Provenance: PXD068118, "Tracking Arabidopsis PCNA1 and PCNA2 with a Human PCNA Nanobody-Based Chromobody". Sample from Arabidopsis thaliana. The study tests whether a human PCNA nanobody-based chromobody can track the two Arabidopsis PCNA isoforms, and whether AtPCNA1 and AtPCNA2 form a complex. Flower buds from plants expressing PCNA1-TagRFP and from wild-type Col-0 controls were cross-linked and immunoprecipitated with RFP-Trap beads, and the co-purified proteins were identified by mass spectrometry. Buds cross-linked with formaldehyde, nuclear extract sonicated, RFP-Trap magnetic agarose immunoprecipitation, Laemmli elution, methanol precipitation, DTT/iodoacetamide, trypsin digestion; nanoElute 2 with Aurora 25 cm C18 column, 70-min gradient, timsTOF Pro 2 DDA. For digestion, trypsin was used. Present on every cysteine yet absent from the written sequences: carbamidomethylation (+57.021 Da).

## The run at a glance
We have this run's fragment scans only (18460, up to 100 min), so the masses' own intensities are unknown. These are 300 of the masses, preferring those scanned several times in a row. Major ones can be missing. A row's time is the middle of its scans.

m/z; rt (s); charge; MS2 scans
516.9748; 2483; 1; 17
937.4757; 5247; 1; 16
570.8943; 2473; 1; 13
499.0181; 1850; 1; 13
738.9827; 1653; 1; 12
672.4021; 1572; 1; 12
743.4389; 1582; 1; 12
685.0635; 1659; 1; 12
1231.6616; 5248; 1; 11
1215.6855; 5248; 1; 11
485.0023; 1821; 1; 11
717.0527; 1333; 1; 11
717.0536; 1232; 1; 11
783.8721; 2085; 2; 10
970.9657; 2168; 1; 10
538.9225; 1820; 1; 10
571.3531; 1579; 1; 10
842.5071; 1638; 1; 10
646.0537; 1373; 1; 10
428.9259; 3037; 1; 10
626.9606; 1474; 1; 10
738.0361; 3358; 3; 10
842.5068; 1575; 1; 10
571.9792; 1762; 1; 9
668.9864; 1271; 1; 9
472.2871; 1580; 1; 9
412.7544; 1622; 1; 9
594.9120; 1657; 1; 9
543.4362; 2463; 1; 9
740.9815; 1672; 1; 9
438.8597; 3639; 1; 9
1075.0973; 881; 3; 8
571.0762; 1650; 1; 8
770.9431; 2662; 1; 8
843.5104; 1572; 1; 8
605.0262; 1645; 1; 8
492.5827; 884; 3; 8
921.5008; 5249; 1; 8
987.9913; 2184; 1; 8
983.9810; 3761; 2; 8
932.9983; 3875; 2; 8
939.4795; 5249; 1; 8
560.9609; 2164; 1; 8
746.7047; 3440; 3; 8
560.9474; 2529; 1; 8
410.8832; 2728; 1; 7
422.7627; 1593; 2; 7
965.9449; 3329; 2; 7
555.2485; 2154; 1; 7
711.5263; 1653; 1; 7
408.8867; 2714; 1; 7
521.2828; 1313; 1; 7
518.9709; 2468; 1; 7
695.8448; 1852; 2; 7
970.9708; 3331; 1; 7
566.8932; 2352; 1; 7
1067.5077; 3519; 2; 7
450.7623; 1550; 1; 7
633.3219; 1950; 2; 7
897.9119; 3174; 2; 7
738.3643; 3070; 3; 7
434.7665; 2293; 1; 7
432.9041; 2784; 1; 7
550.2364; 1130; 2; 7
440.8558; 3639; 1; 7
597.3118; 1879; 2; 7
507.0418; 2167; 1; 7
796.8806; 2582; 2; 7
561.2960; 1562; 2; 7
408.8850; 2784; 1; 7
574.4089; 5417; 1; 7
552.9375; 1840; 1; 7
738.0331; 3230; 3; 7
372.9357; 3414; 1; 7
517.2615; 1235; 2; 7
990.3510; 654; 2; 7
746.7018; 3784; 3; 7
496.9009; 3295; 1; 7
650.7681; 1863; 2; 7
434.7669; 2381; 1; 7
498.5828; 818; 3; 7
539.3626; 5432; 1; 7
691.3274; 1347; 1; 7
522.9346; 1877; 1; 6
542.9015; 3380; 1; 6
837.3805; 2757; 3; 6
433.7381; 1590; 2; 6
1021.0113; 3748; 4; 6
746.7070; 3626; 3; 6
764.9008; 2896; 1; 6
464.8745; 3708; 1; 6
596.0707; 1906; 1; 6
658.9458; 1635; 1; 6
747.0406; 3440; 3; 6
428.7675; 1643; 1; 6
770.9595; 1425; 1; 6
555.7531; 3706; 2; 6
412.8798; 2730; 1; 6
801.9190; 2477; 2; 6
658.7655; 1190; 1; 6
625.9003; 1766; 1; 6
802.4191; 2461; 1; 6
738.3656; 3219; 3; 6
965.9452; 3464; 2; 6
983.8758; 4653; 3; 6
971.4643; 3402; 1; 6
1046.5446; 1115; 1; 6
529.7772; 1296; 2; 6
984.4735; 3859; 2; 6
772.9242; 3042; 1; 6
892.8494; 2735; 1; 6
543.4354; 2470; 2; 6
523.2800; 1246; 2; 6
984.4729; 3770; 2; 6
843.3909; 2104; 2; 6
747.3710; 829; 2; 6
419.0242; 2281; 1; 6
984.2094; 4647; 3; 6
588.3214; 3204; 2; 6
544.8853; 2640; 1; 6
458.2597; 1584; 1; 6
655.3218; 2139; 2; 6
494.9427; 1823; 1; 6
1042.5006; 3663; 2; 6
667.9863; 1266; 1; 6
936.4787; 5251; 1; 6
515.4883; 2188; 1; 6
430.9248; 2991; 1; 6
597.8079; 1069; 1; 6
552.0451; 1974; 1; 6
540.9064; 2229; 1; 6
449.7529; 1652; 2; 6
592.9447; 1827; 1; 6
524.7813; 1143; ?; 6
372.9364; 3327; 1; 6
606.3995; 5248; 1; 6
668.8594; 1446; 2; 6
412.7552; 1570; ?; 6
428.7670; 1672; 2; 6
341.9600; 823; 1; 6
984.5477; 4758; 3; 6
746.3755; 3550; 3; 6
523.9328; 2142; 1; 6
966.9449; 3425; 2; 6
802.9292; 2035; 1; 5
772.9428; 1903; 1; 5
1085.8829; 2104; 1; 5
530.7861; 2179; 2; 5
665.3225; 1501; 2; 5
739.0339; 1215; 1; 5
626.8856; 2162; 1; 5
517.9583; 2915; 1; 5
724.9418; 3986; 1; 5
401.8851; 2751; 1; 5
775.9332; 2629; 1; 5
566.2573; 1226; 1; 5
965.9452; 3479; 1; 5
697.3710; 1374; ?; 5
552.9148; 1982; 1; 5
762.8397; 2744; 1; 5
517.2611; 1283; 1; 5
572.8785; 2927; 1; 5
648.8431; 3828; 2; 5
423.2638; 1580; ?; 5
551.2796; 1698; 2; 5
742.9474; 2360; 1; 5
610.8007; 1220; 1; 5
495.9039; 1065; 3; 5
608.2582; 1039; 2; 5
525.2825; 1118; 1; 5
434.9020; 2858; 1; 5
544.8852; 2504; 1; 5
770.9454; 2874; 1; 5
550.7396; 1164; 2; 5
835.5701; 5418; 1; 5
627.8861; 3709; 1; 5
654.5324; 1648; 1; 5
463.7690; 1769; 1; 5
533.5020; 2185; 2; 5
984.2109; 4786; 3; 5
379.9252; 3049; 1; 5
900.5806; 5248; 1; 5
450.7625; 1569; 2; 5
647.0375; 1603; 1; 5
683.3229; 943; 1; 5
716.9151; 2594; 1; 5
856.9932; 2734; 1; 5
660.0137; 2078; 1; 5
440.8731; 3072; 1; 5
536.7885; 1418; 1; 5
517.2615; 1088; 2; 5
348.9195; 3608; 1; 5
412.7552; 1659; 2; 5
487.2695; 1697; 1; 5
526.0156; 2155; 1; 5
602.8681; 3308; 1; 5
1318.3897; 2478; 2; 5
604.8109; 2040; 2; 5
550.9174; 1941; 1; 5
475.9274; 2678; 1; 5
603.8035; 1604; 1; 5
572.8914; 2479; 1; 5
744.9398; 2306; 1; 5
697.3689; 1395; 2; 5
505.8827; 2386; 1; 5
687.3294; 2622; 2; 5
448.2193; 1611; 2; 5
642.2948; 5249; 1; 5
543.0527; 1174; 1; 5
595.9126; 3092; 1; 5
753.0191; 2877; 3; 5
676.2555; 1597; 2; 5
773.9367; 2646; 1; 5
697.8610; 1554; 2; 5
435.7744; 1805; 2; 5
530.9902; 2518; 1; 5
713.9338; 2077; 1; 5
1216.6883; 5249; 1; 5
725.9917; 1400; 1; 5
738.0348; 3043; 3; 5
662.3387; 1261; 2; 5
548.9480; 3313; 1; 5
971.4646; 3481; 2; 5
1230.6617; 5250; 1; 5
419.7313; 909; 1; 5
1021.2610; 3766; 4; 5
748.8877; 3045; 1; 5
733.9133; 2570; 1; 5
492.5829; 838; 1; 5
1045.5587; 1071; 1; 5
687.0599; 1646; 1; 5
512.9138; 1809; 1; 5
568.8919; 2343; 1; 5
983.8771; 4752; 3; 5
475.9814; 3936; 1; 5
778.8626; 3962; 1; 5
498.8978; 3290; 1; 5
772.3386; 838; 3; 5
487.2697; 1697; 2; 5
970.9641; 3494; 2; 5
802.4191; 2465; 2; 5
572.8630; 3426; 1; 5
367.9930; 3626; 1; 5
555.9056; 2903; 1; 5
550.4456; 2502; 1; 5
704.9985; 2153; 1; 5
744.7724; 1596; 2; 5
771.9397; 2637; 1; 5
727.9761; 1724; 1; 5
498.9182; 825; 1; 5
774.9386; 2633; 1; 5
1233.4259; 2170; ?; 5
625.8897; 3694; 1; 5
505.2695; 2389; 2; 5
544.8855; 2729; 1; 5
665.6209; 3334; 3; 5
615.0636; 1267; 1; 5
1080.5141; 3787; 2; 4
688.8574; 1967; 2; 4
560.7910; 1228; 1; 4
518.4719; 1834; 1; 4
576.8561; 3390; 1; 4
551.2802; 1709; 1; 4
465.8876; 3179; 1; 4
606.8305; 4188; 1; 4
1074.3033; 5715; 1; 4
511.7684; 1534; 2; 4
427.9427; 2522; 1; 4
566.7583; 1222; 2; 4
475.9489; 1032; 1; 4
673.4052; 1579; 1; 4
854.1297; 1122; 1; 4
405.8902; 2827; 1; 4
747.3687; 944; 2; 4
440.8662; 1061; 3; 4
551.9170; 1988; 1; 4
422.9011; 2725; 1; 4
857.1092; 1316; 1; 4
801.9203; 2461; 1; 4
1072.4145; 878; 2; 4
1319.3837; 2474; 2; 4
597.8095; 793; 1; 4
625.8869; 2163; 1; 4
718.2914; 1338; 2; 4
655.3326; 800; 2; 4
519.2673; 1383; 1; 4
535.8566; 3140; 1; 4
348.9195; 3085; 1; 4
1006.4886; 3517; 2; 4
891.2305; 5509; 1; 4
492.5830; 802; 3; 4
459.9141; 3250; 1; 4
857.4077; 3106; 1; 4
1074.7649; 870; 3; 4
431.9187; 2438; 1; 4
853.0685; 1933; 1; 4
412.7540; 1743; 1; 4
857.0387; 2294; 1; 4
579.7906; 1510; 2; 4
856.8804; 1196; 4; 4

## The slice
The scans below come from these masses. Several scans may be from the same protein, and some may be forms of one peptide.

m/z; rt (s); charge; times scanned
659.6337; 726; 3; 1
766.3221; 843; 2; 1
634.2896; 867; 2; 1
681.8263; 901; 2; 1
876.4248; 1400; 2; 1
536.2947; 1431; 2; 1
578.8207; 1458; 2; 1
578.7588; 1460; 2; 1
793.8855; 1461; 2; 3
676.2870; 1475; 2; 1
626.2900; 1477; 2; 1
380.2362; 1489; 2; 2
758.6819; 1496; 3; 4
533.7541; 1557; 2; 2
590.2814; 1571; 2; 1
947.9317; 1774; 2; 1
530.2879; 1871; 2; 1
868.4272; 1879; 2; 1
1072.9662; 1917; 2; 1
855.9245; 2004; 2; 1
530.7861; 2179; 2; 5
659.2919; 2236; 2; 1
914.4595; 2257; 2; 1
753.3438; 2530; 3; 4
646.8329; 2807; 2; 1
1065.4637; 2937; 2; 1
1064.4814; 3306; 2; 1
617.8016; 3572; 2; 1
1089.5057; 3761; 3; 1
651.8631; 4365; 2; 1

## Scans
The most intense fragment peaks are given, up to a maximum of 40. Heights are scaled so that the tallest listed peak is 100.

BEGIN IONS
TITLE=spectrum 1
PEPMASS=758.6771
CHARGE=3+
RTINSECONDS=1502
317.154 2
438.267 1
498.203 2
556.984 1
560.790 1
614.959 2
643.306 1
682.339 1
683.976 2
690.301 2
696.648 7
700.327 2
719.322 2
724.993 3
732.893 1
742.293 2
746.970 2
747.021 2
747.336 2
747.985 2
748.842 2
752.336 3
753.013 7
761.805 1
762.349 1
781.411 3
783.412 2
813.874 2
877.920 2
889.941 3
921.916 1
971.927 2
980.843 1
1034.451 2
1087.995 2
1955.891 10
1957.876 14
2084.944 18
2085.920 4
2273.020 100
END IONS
Peak assignments:
1957.876	y16
753.013	precursor-NH3³⁺
2085.920	y17
724.993	y18³⁺
781.411	y6
813.874	y13²⁺
1034.451	y17-H2O²⁺
700.327	y11²⁺
748.842	y12-NH3²⁺
682.339	y5
921.916	y15²⁺
643.306	y10²⁺
438.267	y3
560.790	y9-H2O²⁺
Hits:
1. TSQN[Deamidated]SELNNM[Oxidation]Q[Deamidated]DLVEDYKK [0.35]
2. TSQNSELNNM[Oxidation]Q[Deamidated]DLVEDYKK at M+1 [0.25]
3. TSQN[Deamidated]SELNN[Deamidated]M[Oxidation]QDLVEDYKK [0.15]
4. TSQ[Deamidated]NSELNNM[Oxidation]Q[Deamidated]DLVEDYKK [0.10]
Protein: Keratin, type II cytoskeletal 2 epidermal (KRT2, P35908, Homo sapiens) (or a close relative), a common contaminant

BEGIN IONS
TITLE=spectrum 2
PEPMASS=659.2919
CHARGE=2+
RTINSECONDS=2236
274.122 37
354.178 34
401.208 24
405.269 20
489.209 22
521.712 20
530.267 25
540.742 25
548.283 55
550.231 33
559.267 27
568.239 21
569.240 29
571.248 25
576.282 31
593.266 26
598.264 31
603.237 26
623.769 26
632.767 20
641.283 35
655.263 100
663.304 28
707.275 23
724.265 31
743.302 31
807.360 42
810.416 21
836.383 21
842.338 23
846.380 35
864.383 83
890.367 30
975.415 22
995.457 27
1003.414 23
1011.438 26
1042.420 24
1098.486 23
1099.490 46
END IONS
Peak assignments:
655.263	y8
864.383	b11
548.283	a7
807.360	b10
846.380	b11-H2O
354.178	b5-H2O
550.231	y7-H2O
576.282	b7
663.304	b8
1011.438	b12
1042.420	y13-H2O
1098.486	b13
1003.414	y12
836.383	a11
568.239	y7
Hits:
1. GSLGGGFSSGGFSGGS [0.99]
Protein: Keratin, type I cytoskeletal 10 (KRT10, P13645, Homo sapiens) (or a close relative), a common contaminant

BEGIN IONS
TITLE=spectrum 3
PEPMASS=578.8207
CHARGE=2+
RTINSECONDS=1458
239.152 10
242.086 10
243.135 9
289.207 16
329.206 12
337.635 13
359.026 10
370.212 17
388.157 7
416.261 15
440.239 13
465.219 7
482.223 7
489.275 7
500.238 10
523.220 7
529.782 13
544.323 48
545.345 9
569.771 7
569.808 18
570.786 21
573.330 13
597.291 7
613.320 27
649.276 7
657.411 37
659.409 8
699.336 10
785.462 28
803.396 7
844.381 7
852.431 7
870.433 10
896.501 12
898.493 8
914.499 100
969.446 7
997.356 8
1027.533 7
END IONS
Peak assignments:
914.499	y7
544.323	y4
657.411	y5
785.462	y6
613.320	b5
569.808	precursor-H2O²⁺
370.212	internal-QLQ
416.261	y3
896.501	y7-H2O
329.206	y5²⁺
500.238	b4
243.135	b2
482.223	b4-H2O
Hits:
1. LEEQLQQIR [0.99]
Protein: Keratin, type I cytoskeletal 10 (KRT10, P13645, Homo sapiens) (or a close relative), a common contaminant

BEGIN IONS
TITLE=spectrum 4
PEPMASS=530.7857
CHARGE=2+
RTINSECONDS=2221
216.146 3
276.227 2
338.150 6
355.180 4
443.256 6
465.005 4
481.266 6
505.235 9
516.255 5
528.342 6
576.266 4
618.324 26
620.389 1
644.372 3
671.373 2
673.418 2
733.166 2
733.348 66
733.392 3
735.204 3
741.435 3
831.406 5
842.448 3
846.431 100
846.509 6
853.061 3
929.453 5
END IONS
Peak assignments:
846.431	y7
733.348	y6
618.324	y5
505.235	y4
443.256	b4
671.373	b6
Hits:
1. TLLDIDNTR [0.99]
Protein: Keratin, type I cytoskeletal 9 (KRT9, P35527, Homo sapiens) (or a close relative), a common contaminant

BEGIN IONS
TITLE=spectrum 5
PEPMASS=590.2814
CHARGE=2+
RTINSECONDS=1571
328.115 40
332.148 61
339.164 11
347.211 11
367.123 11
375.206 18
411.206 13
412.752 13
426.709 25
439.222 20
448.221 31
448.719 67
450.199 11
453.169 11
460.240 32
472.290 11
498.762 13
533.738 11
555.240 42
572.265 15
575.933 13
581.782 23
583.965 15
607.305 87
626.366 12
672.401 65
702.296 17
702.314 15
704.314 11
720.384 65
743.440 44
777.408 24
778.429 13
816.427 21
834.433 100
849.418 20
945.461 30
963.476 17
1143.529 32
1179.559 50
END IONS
Peak assignments:
834.433	y8
607.305	y5
720.384	y6
332.148	y3
555.240	b6-H2O
328.115	b3-H2O
460.240	y4
945.461	b9
777.408	y7
816.427	y8-H2O
963.476	y9
702.314	b7-H2O
Hits:
1. ESEGGLFKPTD [0.99]

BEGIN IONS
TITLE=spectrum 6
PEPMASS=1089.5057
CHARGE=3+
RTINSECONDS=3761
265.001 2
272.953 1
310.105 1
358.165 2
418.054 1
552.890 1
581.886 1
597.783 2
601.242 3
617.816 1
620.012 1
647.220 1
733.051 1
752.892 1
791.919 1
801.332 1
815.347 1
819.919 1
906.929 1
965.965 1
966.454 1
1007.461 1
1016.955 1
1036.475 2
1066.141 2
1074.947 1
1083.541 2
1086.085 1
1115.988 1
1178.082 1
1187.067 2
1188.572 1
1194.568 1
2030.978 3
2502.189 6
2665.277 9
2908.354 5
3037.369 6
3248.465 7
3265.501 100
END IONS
Peak assignments:
3265.501	precursor
2665.277	y24
2502.189	y23
3037.369	y27
2908.354	y26
2030.978	y19
601.242	b5
358.165	b3
597.783	y12²⁺
1036.475	b17²⁺
1187.067	y22²⁺
1194.568	y12
1007.461	y19-NH3²⁺
1178.082	y22-H2O²⁺
Hits:
1. DIEN[Deamidated]QYETQITQIEHEVSSSGQEVQSSAK at M+1 [0.55]
2. DIENQ[Deamidated]YETQITQIEHEVSSSGQEVQSSAK at M+1 [0.15]
Protein: Keratin, type I cytoskeletal 9 (KRT9, P35527, Homo sapiens) (or a close relative), a common contaminant, if the peptide is right

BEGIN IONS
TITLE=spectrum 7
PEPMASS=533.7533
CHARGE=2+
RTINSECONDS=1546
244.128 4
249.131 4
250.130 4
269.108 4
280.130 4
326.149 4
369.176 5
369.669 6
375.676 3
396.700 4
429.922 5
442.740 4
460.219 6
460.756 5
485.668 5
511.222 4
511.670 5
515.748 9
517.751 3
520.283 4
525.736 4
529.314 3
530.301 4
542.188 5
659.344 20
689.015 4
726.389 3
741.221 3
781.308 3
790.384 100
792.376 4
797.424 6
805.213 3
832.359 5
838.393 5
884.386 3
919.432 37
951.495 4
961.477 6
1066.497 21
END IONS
Peak assignments:
790.384	y6
919.432	y7
1066.497	precursor
659.344	y5
460.219	y7²⁺
530.301	y4
Hits:
1. FEMEQNLR [0.95]
Protein: Keratin, type I cytoskeletal 9 (KRT9, P35527, Homo sapiens) (or a close relative), a common contaminant

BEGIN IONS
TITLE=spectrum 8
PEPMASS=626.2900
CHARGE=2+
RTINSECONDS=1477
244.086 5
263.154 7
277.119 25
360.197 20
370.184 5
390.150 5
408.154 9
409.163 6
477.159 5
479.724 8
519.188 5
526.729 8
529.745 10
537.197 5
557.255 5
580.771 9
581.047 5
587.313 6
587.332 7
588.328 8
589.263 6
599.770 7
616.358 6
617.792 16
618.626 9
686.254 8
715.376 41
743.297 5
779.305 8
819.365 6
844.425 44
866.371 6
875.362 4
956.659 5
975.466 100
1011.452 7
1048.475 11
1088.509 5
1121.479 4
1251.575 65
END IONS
Relative to scan 7, this peptide measures about 185.07 Da heavier. Shifted by that mass: that scan's y4 to 715.376 (y6 here), y5 to 844.425 (y7 here), y6 to 975.466 (y8 here).
Peak assignments:
975.466	y8
1251.575	precursor
844.425	y7
715.376	y6
277.119	b2
360.197	y3
617.792	precursor-NH3²⁺
1048.475	b8
408.154	b3
779.305	b6
479.724	y8-NH3²⁺
587.332	y5
519.188	b4-H2O
537.197	b4
390.150	b3-H2O
875.362	b7-NH3
Hits:
1. FEMEQNLRQG [0.99]
Protein: Keratin, type I cytoskeletal 9 (KRT9, P35527, Homo sapiens) (or a close relative), a common contaminant

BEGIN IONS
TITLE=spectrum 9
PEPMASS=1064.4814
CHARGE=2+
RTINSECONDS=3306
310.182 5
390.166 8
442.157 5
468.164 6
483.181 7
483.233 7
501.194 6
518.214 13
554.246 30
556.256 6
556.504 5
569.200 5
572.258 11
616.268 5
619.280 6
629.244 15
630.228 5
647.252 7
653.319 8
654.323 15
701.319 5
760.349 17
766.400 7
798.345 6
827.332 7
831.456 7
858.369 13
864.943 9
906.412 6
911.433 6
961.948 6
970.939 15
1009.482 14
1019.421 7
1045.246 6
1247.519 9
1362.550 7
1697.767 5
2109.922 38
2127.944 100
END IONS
Peak assignments:
2127.944	precursor
554.246	y4
760.349	b7
629.244	b6-H2O
1009.482	y8
518.214	b5
1247.519	b11
653.319	y5
1362.550	b12
647.252	b6
766.400	y6
906.412	y15²⁺
619.280	y10-NH3²⁺
501.194	b5-NH3
310.182	y2
630.228	b6-NH3
1697.767	y14
Hits:
1. TSQNSELNNMQDLVEDYK [0.99]
Protein: Keratin, type II cytoskeletal 2 epidermal (KRT2, P35908, Homo sapiens) (or a close relative), a common contaminant

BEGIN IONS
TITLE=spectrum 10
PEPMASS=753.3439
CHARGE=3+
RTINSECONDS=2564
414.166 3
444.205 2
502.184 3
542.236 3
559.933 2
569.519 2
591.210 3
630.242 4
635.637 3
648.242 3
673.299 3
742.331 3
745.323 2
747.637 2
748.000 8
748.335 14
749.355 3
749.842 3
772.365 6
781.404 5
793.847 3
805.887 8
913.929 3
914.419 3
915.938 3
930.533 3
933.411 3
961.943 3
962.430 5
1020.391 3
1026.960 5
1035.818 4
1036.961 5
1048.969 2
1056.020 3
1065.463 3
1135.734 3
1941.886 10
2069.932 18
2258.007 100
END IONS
Peak assignments:
2258.007	precursor
2069.932	y17
1941.886	y16
805.887	y13²⁺
781.404	y6
1026.960	y17-NH3²⁺
962.430	y16-H2O²⁺
630.242	b6-H2O
749.355	y12²⁺
648.242	b6
502.184	b5-NH3
414.166	b4-H2O
913.929	y15²⁺
Hits:
1. TSQN[Deamidated]SELN[Deamidated]NMQDLVEDYKK [0.30]
2. TSQN[Deamidated]SELNN[Deamidated]MQDLVEDYKK [0.25]
3. TSQN[Deamidated]SELNNMQ[Deamidated]DLVEDYKK [0.10]
4. TSQ[Deamidated]NSELN[Deamidated]NMQDLVEDYKK [0.05]
Too few site-determining ions to place the modification firmly.
Protein: Keratin, type II cytoskeletal 2 epidermal (KRT2, P35908, Homo sapiens) (or a close relative), a common contaminant, if the peptide is right

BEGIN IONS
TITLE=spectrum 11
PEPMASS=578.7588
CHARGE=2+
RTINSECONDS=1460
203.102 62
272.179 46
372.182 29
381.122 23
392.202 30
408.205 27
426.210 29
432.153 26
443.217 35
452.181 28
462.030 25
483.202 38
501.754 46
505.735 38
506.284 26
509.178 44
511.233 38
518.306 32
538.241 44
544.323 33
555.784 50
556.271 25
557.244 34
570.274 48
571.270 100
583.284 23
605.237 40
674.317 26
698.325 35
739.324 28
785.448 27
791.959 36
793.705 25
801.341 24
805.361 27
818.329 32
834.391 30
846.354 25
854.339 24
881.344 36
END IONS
Peak assignments: no assignments
Hits: none found

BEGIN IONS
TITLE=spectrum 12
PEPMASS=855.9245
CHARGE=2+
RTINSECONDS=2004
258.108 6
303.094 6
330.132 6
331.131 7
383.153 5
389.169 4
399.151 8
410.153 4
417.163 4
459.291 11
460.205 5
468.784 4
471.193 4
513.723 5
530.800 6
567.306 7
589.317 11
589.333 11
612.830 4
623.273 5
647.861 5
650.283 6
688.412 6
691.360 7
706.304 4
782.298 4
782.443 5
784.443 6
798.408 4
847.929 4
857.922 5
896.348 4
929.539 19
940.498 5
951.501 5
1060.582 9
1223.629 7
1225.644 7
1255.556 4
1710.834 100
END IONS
Peak assignments:
1710.834	precursor
929.539	y8
459.291	y4
1060.582	y9
399.151	b4-H2O
1223.629	y10
691.360	y12²⁺
530.800	y9²⁺
330.132	b3
798.408	y14²⁺
896.348	b8
389.169	a4
417.163	b4
782.298	b7
Hits:
1. DVDSAYMNKVELQAK [0.99]

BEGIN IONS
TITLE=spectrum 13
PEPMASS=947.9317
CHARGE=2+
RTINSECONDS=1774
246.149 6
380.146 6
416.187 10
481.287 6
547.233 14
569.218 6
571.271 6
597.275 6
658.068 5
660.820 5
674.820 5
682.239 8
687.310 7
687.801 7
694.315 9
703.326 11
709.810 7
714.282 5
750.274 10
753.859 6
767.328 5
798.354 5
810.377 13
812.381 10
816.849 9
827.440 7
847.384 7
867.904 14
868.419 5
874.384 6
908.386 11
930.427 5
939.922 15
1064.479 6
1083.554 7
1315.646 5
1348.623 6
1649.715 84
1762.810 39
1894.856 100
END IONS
Peak assignments:
1894.856	precursor
1649.715	b14
1762.810	b15
547.233	y5
703.326	y7
908.386	b7
816.849	b14-NH3²⁺
1083.554	y10-NH3
874.384	y15²⁺
1064.479	b8
1348.623	b11
246.149	y2
674.820	b11²⁺
Hits:
1. FEM[Oxidation]EQNLRQGVDADIN [0.60]
Protein: Keratin, type I cytoskeletal 9 (KRT9, P35527, Homo sapiens) (or a close relative), a common contaminant, if the peptide is right

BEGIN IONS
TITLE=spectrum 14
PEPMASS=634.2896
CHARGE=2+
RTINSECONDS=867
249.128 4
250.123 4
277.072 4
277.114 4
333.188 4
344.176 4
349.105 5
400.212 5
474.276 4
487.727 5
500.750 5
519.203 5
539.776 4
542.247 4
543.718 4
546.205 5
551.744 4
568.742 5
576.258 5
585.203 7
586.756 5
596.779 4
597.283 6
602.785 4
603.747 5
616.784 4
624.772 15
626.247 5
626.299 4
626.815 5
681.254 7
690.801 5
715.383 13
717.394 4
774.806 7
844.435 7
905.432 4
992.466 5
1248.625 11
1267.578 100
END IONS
Compared with scan 8, this peptide measures about 16.00 Da heavier. Shared peaks include scan 8's b2, y6 and y7.
Peak assignments:
1267.578	precursor
715.383	y6
844.435	y7
681.254	b5
597.283	b9²⁺ 13C
487.727	y8-NH3²⁺
249.128	a2
596.779	b9²⁺
551.744	y9-H2O²⁺
277.114	b2
Hits:
1. FEM[Oxidation]EQNLRQG [0.99]
Protein: Keratin, type I cytoskeletal 9 (KRT9, P35527, Homo sapiens) (or a close relative), a common contaminant

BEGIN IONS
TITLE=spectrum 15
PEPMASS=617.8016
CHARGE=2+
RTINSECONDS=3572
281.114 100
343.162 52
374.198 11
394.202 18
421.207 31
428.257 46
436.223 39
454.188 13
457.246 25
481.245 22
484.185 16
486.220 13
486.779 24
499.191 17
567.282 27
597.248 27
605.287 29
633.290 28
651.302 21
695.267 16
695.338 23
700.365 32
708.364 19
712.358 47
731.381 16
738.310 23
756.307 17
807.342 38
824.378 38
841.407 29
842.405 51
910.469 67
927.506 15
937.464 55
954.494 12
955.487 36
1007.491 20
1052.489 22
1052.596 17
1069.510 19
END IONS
Peak assignments:
281.114	y2
937.464	b8-NH3
343.162	b3
712.358	b6
824.378	b7-NH3
841.407	b7
633.290	y5-H2O
567.282	b5-NH3
695.338	b6-NH3
1052.489	b9-NH3
651.302	y5
1069.510	b9
394.202	y3
486.220	internal-QEID
954.494	b8
Hits:
1. LDNLQQEIDF [0.99]
Protein: Keratin, type II cytoskeletal 1 (KRT1, P04264, Homo sapiens) (or a close relative), a common contaminant

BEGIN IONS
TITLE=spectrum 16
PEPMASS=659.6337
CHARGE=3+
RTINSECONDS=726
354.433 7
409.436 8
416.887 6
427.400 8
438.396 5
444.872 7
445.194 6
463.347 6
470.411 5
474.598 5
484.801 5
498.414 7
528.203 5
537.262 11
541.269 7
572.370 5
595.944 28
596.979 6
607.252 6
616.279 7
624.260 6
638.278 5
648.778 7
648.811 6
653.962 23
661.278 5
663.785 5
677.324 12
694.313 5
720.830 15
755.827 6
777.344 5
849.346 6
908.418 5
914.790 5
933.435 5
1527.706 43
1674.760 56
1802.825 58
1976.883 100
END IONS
Peak assignments:
1976.883	precursor
1802.825	y17
1674.760	y16
1527.706	y15
653.962	precursor-NH3³⁺
720.830	b14²⁺
677.324	y13²⁺
537.262	y5
541.269	y10²⁺
755.827	y15-NH3²⁺
648.811	y12²⁺
624.260	b6
Hits:
1. SSQFSSGSQSSRDVTSSSR [0.90]
Protein: Keratin, type I cytoskeletal 14 (KRT14, P02533, Homo sapiens) (or a close relative), a common contaminant

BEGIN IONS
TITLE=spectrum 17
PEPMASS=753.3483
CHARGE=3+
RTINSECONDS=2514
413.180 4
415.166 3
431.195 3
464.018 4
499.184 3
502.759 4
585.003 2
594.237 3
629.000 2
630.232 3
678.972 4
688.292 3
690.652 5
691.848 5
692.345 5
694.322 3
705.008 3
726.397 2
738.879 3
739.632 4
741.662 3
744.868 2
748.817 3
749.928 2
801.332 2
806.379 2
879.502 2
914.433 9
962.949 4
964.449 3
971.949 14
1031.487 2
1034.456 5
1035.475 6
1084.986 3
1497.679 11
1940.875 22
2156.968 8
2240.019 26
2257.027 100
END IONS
Peak assignments:
2257.027	precursor
1940.875	y16
1497.679	y12
692.345	y11²⁺ 13C
691.848	y11²⁺
413.180	b4-H2O
431.195	b4
630.232	b6-NH3
Hits:
1. TSQNSELN[Deamidated]NMQDLVEDYKK at M+1 [0.15]
2. TSQNSELN[Deamidated]N[Deamidated]MQDLVEDYKK [0.15]
3. TSQNSELN[Deamidated]NMQ[Deamidated]DLVEDYKK [0.05]
4. TSQNSELNN[Deamidated]MQ[Deamidated]DLVEDYKK [0.05]
Protein: Keratin, type II cytoskeletal 2 epidermal (KRT2, P35908, Homo sapiens) (or a close relative), a common contaminant, if the peptide is right

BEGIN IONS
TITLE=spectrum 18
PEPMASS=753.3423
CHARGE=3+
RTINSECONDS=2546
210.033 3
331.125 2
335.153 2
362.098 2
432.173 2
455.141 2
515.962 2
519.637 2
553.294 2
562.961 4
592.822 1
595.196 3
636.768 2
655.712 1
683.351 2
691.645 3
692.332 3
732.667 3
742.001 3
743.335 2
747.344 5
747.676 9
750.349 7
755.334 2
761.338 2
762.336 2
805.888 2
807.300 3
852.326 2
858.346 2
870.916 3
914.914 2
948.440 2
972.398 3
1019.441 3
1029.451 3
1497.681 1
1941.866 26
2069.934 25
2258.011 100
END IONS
Peak assignments:
2258.011	precursor
1941.866	y16
2069.934	y17
747.676	precursor-NH3³⁺
747.344	precursor-H2O³⁺
692.332	y11²⁺
972.398	b9-H2O
858.346	b8-NH3
432.173	b4
553.294	y4
743.335	b7-H2O
761.338	b7
805.888	y13²⁺
331.125	internal-SQN[Deamidated]
1497.681	y12
Hits:
1. TSQN[Deamidated]SELNN[Deamidated]MQDLVEDYKK [0.35]
2. TSQN[Deamidated]SELNNMQ[Deamidated]DLVEDYKK [0.25]
3. TSQN[Deamidated]SELN[Deamidated]NMQDLVEDYKK [0.10]
4. TSQ[Deamidated]NSELNN[Deamidated]MQDLVEDYKK [0.05]
Too few site-determining ions to place the modification firmly.
Protein: Keratin, type II cytoskeletal 2 epidermal (KRT2, P35908, Homo sapiens) (or a close relative), a common contaminant, if the peptide is right

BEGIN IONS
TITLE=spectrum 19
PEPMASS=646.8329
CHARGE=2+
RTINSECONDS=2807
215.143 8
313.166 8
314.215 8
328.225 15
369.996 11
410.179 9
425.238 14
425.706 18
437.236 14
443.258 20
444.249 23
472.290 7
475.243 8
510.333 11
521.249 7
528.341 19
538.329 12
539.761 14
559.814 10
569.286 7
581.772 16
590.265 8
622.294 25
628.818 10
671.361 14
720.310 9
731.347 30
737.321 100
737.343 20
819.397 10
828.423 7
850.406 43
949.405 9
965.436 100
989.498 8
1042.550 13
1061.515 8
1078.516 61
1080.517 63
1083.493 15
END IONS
Against scan 4, the neutral mass is about 232.09 Da heavier. The peaks in common include scan 4's b6. Shifted by that mass: scan 4's y4 to 737.321 (y6 here), y5 to 850.406 (y7 here), y6 to 965.436 (y8 here), y7 to 1078.516 (y9 here).
Peak assignments:
965.436	y8
737.321	y6
1078.516	y9
850.406	y7
622.294	y5
425.706	y7²⁺
328.225	b3
671.361	b6
425.238	b4-H2O
539.761	y9²⁺
1042.550	b9
538.329	b5-H2O
215.143	b2
Hits:
1. TLLDIDNTRMT [0.99]
Protein: Keratin, type I cytoskeletal 9 (KRT9, P35527, Homo sapiens) (or a close relative), a common contaminant

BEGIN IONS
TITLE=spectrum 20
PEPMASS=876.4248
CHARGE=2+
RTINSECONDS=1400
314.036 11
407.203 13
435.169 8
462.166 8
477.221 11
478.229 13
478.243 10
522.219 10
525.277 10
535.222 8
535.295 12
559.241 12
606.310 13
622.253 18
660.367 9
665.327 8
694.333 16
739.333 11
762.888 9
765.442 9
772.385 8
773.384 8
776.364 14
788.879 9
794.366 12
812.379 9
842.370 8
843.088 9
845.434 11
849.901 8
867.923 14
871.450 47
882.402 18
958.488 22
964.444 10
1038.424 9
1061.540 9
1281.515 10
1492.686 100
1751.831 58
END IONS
Peak assignments:
1492.686	b14
871.450	b8
958.488	b9
867.923	precursor-NH3²⁺
776.364	y7-H2O
407.203	y3
478.229	y4
794.366	y7
788.879	y14-NH3²⁺
772.385	b7
Hits:
1. SAELNKEVSTNTAM[Oxidation]IQ [0.80]

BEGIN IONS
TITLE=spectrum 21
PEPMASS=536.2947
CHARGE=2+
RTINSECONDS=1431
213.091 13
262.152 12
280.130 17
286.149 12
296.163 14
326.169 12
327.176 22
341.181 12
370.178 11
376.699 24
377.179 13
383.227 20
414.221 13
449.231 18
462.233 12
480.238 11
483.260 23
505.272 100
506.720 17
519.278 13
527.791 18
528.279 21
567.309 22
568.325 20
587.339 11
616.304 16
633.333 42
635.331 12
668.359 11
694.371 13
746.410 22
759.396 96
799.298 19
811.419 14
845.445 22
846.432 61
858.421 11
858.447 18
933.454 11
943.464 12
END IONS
Peak assignments:
505.272	y5
633.333	y6
746.410	y7
567.309	b5
616.304	y6-NH3
286.149	y3-NH3
326.169	b3
668.359	b6
858.421	y8-NH3
Hits:
1. [Delta:H(2)C(2)]-LGELQTTAGR [0.40]

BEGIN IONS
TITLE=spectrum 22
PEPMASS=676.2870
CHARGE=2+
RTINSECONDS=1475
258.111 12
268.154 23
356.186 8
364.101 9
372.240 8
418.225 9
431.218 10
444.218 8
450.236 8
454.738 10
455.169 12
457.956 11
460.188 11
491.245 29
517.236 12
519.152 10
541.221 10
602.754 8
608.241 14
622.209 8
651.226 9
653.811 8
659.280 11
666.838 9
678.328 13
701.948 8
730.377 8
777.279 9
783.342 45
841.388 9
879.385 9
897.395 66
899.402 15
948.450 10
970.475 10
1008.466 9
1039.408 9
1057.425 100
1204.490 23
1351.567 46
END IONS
Peak assignments:
1057.425	y10
897.395	y9
1351.567	precursor
783.342	y7
491.245	y5
1204.490	y11
455.169	b3
1039.408	y10-H2O
879.385	y9-H2O
602.754	y11²⁺
Hits:
1. FFCGGYEATN[Deamidated]GK [0.80]
Protein: Subtilisin-like protease SBT1.5 (SBT1.5, Q9LUM3), if the peptide is right

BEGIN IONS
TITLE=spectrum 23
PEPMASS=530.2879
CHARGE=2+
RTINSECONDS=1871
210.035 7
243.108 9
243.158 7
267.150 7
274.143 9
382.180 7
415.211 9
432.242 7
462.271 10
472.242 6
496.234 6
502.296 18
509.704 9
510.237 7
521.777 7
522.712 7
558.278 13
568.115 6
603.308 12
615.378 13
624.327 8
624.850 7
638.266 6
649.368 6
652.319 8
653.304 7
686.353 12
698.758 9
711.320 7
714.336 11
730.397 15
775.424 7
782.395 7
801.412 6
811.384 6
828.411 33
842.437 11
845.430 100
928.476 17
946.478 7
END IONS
Peak assignments:
845.430	y7
828.411	y7-NH3
502.296	y4
928.476	b8
730.397	y6
558.278	b5
615.378	y5
243.108	internal-NQ
521.777	precursor-NH3²⁺
782.395	b7-H2O
Hits:
1. TIDDLKNQI [0.99]
Protein: Keratin, type I cytoskeletal 10 (KRT10, P13645, Homo sapiens) (or a close relative), a common contaminant

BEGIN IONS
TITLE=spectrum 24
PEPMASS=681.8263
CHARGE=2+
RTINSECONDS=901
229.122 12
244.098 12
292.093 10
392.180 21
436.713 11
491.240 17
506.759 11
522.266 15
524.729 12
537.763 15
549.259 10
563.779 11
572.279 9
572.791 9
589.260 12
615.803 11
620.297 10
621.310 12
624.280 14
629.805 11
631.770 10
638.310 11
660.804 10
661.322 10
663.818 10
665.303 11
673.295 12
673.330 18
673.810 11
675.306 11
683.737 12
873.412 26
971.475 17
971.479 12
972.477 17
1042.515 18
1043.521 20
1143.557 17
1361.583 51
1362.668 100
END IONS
Peak assignments:
873.412	y8-NH3
392.180	y4
1043.521	b9 13C
1042.515	b9
491.240	y5
1143.557	b10
971.479	b8
436.713	b7²⁺
563.779	b10-NH3²⁺
620.297	y6
572.279	b10²⁺
Hits:
1. TEELNREVATNS [0.70]
Protein: Keratin, type I cytoskeletal 14 (KRT14, P02533, Homo sapiens) (or a close relative), a common contaminant, if the peptide is right

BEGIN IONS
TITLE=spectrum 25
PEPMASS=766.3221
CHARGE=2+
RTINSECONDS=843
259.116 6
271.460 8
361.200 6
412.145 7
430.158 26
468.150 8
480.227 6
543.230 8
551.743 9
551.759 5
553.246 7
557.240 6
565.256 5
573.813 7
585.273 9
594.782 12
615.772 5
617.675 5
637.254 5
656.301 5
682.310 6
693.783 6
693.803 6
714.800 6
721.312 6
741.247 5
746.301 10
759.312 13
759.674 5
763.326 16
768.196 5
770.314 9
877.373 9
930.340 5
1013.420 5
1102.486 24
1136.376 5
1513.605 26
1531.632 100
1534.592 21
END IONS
Peak assignments:
1531.632	precursor
430.158	b4
1102.486	y9
763.326	y6
746.301	y6-NH3
877.373	y7
551.743	y9²⁺
543.230	y9-NH3²⁺
412.145	b4-H2O
361.200	y2
615.772	y10²⁺
637.254	b6-H2O
Hits:
1. EN[Deamidated]GQPQNCGGQWR [0.80]
Protein: Filaggrin-2 (FLG2, Q5D862, Homo sapiens), a common contaminant, if the peptide is right

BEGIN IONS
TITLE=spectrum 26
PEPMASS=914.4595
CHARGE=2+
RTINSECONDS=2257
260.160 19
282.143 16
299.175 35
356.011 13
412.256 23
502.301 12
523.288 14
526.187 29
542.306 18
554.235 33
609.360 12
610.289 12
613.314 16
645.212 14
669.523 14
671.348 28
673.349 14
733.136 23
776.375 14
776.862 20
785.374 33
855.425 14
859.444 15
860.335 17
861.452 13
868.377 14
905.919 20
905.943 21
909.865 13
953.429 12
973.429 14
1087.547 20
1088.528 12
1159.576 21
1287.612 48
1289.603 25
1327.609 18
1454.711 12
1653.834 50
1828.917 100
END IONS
Peak assignments:
1287.612	y11
299.175	b3
412.256	b4
905.943	precursor-NH3²⁺
1087.547	y9
260.160	y2
282.143	b3-NH3
859.444	y7
523.288	b5-H2O
776.375	b14-NH3²⁺
855.425	b8
502.301	y4
Hits:
1. VQALEEANNDLENKIQ [0.99]
Protein: Keratin, type I cytoskeletal 9 (KRT9, P35527, Homo sapiens) (or a close relative), a common contaminant

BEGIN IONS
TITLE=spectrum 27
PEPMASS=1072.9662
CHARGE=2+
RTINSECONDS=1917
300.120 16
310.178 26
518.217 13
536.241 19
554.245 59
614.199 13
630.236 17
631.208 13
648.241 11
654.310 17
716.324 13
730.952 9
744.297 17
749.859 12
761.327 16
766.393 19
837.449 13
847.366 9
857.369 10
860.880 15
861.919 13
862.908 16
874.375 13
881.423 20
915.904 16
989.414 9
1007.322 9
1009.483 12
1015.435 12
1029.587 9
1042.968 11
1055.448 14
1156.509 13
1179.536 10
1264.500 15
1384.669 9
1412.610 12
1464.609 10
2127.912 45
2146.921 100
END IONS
Compared with scan 9, this peptide measures about 16.97 Da heavier. The peaks in common include that scan's y2, y4, y6 and y8. Shifted by that mass: that scan's b11 to 1264.500.
Peak assignments:
554.245	y4
310.178	y2
881.423	y7
766.393	y6
536.241	y4-H2O
744.297	b7-NH3
630.236	b6-H2O
761.327	b7
300.120	b3-H2O
1264.500	b11
1156.509	y9
631.208	b6-NH3
1009.483	y8
648.241	b6
857.369	y14²⁺
989.414	b9
Hits:
1. TSQ[Deamidated]NSELNNM[Oxidation]QDLVEDYK [0.50]
2. TSQN[Deamidated]SELNNM[Oxidation]QDLVEDYK [0.30]
Too few site-determining ions to place the modification firmly.
Protein: Keratin, type II cytoskeletal 2 epidermal (KRT2, P35908, Homo sapiens) (or a close relative), a common contaminant

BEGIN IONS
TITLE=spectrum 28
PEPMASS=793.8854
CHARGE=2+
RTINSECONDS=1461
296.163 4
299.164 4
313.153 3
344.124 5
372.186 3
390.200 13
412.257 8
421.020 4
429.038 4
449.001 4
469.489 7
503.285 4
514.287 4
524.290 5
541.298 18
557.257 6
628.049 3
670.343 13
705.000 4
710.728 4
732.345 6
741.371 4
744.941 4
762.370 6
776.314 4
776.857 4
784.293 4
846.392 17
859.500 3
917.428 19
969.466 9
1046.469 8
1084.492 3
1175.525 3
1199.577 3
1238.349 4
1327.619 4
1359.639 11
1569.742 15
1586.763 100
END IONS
Relative to scan 26, this peptide measures about 241.15 Da lighter. Shared peaks include that scan's b4. Shifted by that mass: scan 26's y9 to 846.392 (y7 here), y11 to 1046.469 (y9 here).
Peak assignments:
1586.763	precursor
917.428	y8
541.298	b5
846.392	y7
670.343	b6
390.200	y3
1359.639	y12
969.466	b9
412.257	b4
1046.469	y9
732.345	y6
741.371	b7
503.285	y4
372.186	y3-H2O
1084.492	b10
1175.525	y10
Hits:
1. VQALEEANNDLENK [0.99]
Protein: Keratin, type I cytoskeletal 9 (KRT9, P35527, Homo sapiens) (or a close relative), a common contaminant

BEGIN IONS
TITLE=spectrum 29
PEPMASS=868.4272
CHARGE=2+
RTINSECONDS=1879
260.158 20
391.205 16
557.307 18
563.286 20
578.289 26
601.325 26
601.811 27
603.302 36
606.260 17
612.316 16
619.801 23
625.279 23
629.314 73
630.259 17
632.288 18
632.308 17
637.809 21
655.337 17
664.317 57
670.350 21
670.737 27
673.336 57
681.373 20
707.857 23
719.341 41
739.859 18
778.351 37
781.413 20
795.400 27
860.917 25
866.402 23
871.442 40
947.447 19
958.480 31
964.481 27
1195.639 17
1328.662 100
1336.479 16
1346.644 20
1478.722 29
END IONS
Peak assignments:
629.314	b12-NH3²⁺
664.317	b13-H2O²⁺
673.336	b13²⁺
871.442	b8
958.480	b9
964.481	y9
795.400	b15²⁺
578.289	b11-H2O²⁺
637.809	b12²⁺
260.158	y2
563.286	y5
947.447	y9-NH3
391.205	y3
Hits:
1. SAELNKEVSTNTAMIQ [0.99]

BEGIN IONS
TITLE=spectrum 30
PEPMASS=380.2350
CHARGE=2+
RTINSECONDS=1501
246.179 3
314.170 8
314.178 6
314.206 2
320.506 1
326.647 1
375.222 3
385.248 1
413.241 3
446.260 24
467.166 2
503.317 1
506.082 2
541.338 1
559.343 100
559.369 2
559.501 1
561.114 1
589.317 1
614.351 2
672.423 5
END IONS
Peak assignments:
559.343	y5
446.260	y4
314.170	internal-IAE
672.423	y6
375.222	y3
246.179	y2
413.241	internal-IAEV
314.206	b3
385.248	b4
541.338	y5-H2O
Hits:
1. SIIAEVK [0.99]
Protein: Keratin, type II cytoskeletal 1 (KRT1, P04264, Homo sapiens) (or a close relative), a common contaminant

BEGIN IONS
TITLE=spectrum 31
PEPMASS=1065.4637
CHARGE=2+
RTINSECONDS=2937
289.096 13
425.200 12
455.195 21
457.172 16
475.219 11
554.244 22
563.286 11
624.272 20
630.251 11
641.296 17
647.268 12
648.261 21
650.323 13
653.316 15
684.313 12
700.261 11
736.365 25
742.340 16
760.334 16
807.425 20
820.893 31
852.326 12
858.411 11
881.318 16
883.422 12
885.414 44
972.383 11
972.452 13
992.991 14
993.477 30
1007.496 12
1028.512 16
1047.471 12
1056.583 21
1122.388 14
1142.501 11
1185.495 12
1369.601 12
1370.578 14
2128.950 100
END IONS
Peak assignments:
554.244	y4
760.334	b7
742.340	b7-H2O
653.316	y5
647.268	b6
425.200	y3
1369.601	y11
972.383	b9-NH3
Hits:
1. TSQNSELN[Deamidated]NMQDLVEDYK at M+1 [0.25]
2. TSQNSELN[Deamidated]N[Deamidated]MQDLVEDYK [0.25]
3. TSQNSELNN[Deamidated]MQ[Deamidated]DLVEDYK [0.15]
4. TSQNSELN[Deamidated]NMQ[Deamidated]DLVEDYK [0.10]
Protein: Keratin, type II cytoskeletal 2 epidermal (KRT2, P35908, Homo sapiens) (or a close relative), a common contaminant, if the peptide is right

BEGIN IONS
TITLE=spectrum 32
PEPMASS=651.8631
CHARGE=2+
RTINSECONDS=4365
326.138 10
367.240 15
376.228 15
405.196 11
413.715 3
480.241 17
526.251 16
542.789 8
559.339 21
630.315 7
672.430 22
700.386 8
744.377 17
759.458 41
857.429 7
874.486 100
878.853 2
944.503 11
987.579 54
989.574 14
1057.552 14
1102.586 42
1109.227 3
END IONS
Peak assignments:
874.486	y8
987.579	y9
1102.586	y10
759.458	y7
672.430	y6
559.339	y5
744.377	b7
526.251	b5-H2O
1057.552	b10
542.789	y10-H2O²⁺
Hits:
1. SLDLDSIIAEVK [0.99]
Protein: Keratin, type II cytoskeletal 1 (KRT1, P04264, Homo sapiens) (or a close relative), a common contaminant

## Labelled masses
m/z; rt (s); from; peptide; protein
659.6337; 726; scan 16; SSQFSSGSQSSRDVTSSSR; KRT14 of Homo sapiens (or a close relative), a contaminant
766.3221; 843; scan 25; EN[Deamidated]GQPQNCGGQWR (uncertain); FLG2 of Homo sapiens, a contaminant, if the peptide is right
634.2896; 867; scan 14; FEM[Oxidation]EQNLRQG; KRT9 of Homo sapiens (or a close relative), a contaminant
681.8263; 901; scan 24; TEELNREVATNS (uncertain); KRT14 of Homo sapiens (or a close relative), a contaminant, if the peptide is right
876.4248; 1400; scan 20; SAELNKEVSTNTAM[Oxidation]IQ (uncertain); -
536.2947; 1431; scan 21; [Delta:H(2)C(2)]-LGELQTTAGR (only a guess); -
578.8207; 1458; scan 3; LEEQLQQIR; KRT10 of Homo sapiens (or a close relative), a contaminant
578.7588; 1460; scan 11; unknown; -
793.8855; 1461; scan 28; VQALEEANNDLENK; KRT9 of Homo sapiens (or a close relative), a contaminant
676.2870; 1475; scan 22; FFCGGYEATN[Deamidated]GK (uncertain); SBT1.5, if the peptide is right
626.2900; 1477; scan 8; FEMEQNLRQG; KRT9 of Homo sapiens (or a close relative), a contaminant
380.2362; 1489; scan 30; SIIAEVK; KRT1 of Homo sapiens (or a close relative), a contaminant
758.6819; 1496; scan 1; TSQN[Deamidated]SELNNM[Oxidation]Q[Deamidated]DLVEDYKK (modification uncertain); KRT2 of Homo sapiens (or a close relative), a contaminant
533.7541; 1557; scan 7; FEMEQNLR; KRT9 of Homo sapiens (or a close relative), a contaminant
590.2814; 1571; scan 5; ESEGGLFKPTD; -
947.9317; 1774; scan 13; FEM[Oxidation]EQNLRQGVDADIN (uncertain); KRT9 of Homo sapiens (or a close relative), a contaminant, if the peptide is right
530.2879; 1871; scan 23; TIDDLKNQI; KRT10 of Homo sapiens (or a close relative), a contaminant
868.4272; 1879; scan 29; SAELNKEVSTNTAMIQ; -
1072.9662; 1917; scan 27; TSQ[Deamidated]NSELNNM[Oxidation]QDLVEDYK (site uncertain); KRT2 of Homo sapiens (or a close relative), a contaminant
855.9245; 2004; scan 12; DVDSAYMNKVELQAK; -
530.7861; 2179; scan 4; TLLDIDNTR; KRT9 of Homo sapiens (or a close relative), a contaminant
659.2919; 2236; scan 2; GSLGGGFSSGGFSGGS; KRT10 of Homo sapiens (or a close relative), a contaminant
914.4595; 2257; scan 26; VQALEEANNDLENKIQ; KRT9 of Homo sapiens (or a close relative), a contaminant
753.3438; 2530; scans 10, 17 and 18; TSQN[Deamidated]SELNN[Deamidated]MQDLVEDYKK (only a guess); KRT2 of Homo sapiens (or a close relative), a contaminant, if the peptide is right
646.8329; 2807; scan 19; TLLDIDNTRMT; KRT9 of Homo sapiens (or a close relative), a contaminant
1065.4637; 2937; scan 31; TSQNSELN[Deamidated]NMQDLVEDYK at M+1 (only a guess); KRT2 of Homo sapiens (or a close relative), a contaminant, if the peptide is right
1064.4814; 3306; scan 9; TSQNSELNNMQDLVEDYK; KRT2 of Homo sapiens (or a close relative), a contaminant
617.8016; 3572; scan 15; LDNLQQEIDF; KRT1 of Homo sapiens (or a close relative), a contaminant
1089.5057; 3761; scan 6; DIEN[Deamidated]QYETQITQIEHEVSSSGQEVQSSAK at M+1 (uncertain); KRT9 of Homo sapiens (or a close relative), a contaminant, if the peptide is right
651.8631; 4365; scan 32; SLDLDSIIAEVK; KRT1 of Homo sapiens (or a close relative), a contaminant

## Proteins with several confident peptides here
- Scans 1, 9 and 27: 2 peptides of Keratin, type II cytoskeletal 2 epidermal (KRT2, P35908, Homo sapiens), a common contaminant. These scans cover residues 248-266 of its 639 residues. Scans 10, 17, 18 and 31 may belong here too.
- Scans 2, 3 and 23: 3 peptides of Keratin, type I cytoskeletal 10 (KRT10, P13645, Homo sapiens), a common contaminant. These scans cover residues 41-56, 202-210 and 414-422 of its 584 residues.
- Scans 4, 7, 8, 14, 19, 26 and 28: 6 peptides of Keratin, type I cytoskeletal 9 (KRT9, P35527, Homo sapiens), a common contaminant. These scans cover residues 171-186, 225-235 and 243-252 of its 623 residues. Scans 6 and 13 may belong here too.
- Scans 15, 30 and 32: 3 peptides of Keratin, type II cytoskeletal 1 (KRT1, P04264, Homo sapiens), a common contaminant. These scans cover residues 305-314 and 344-355 of its 644 residues.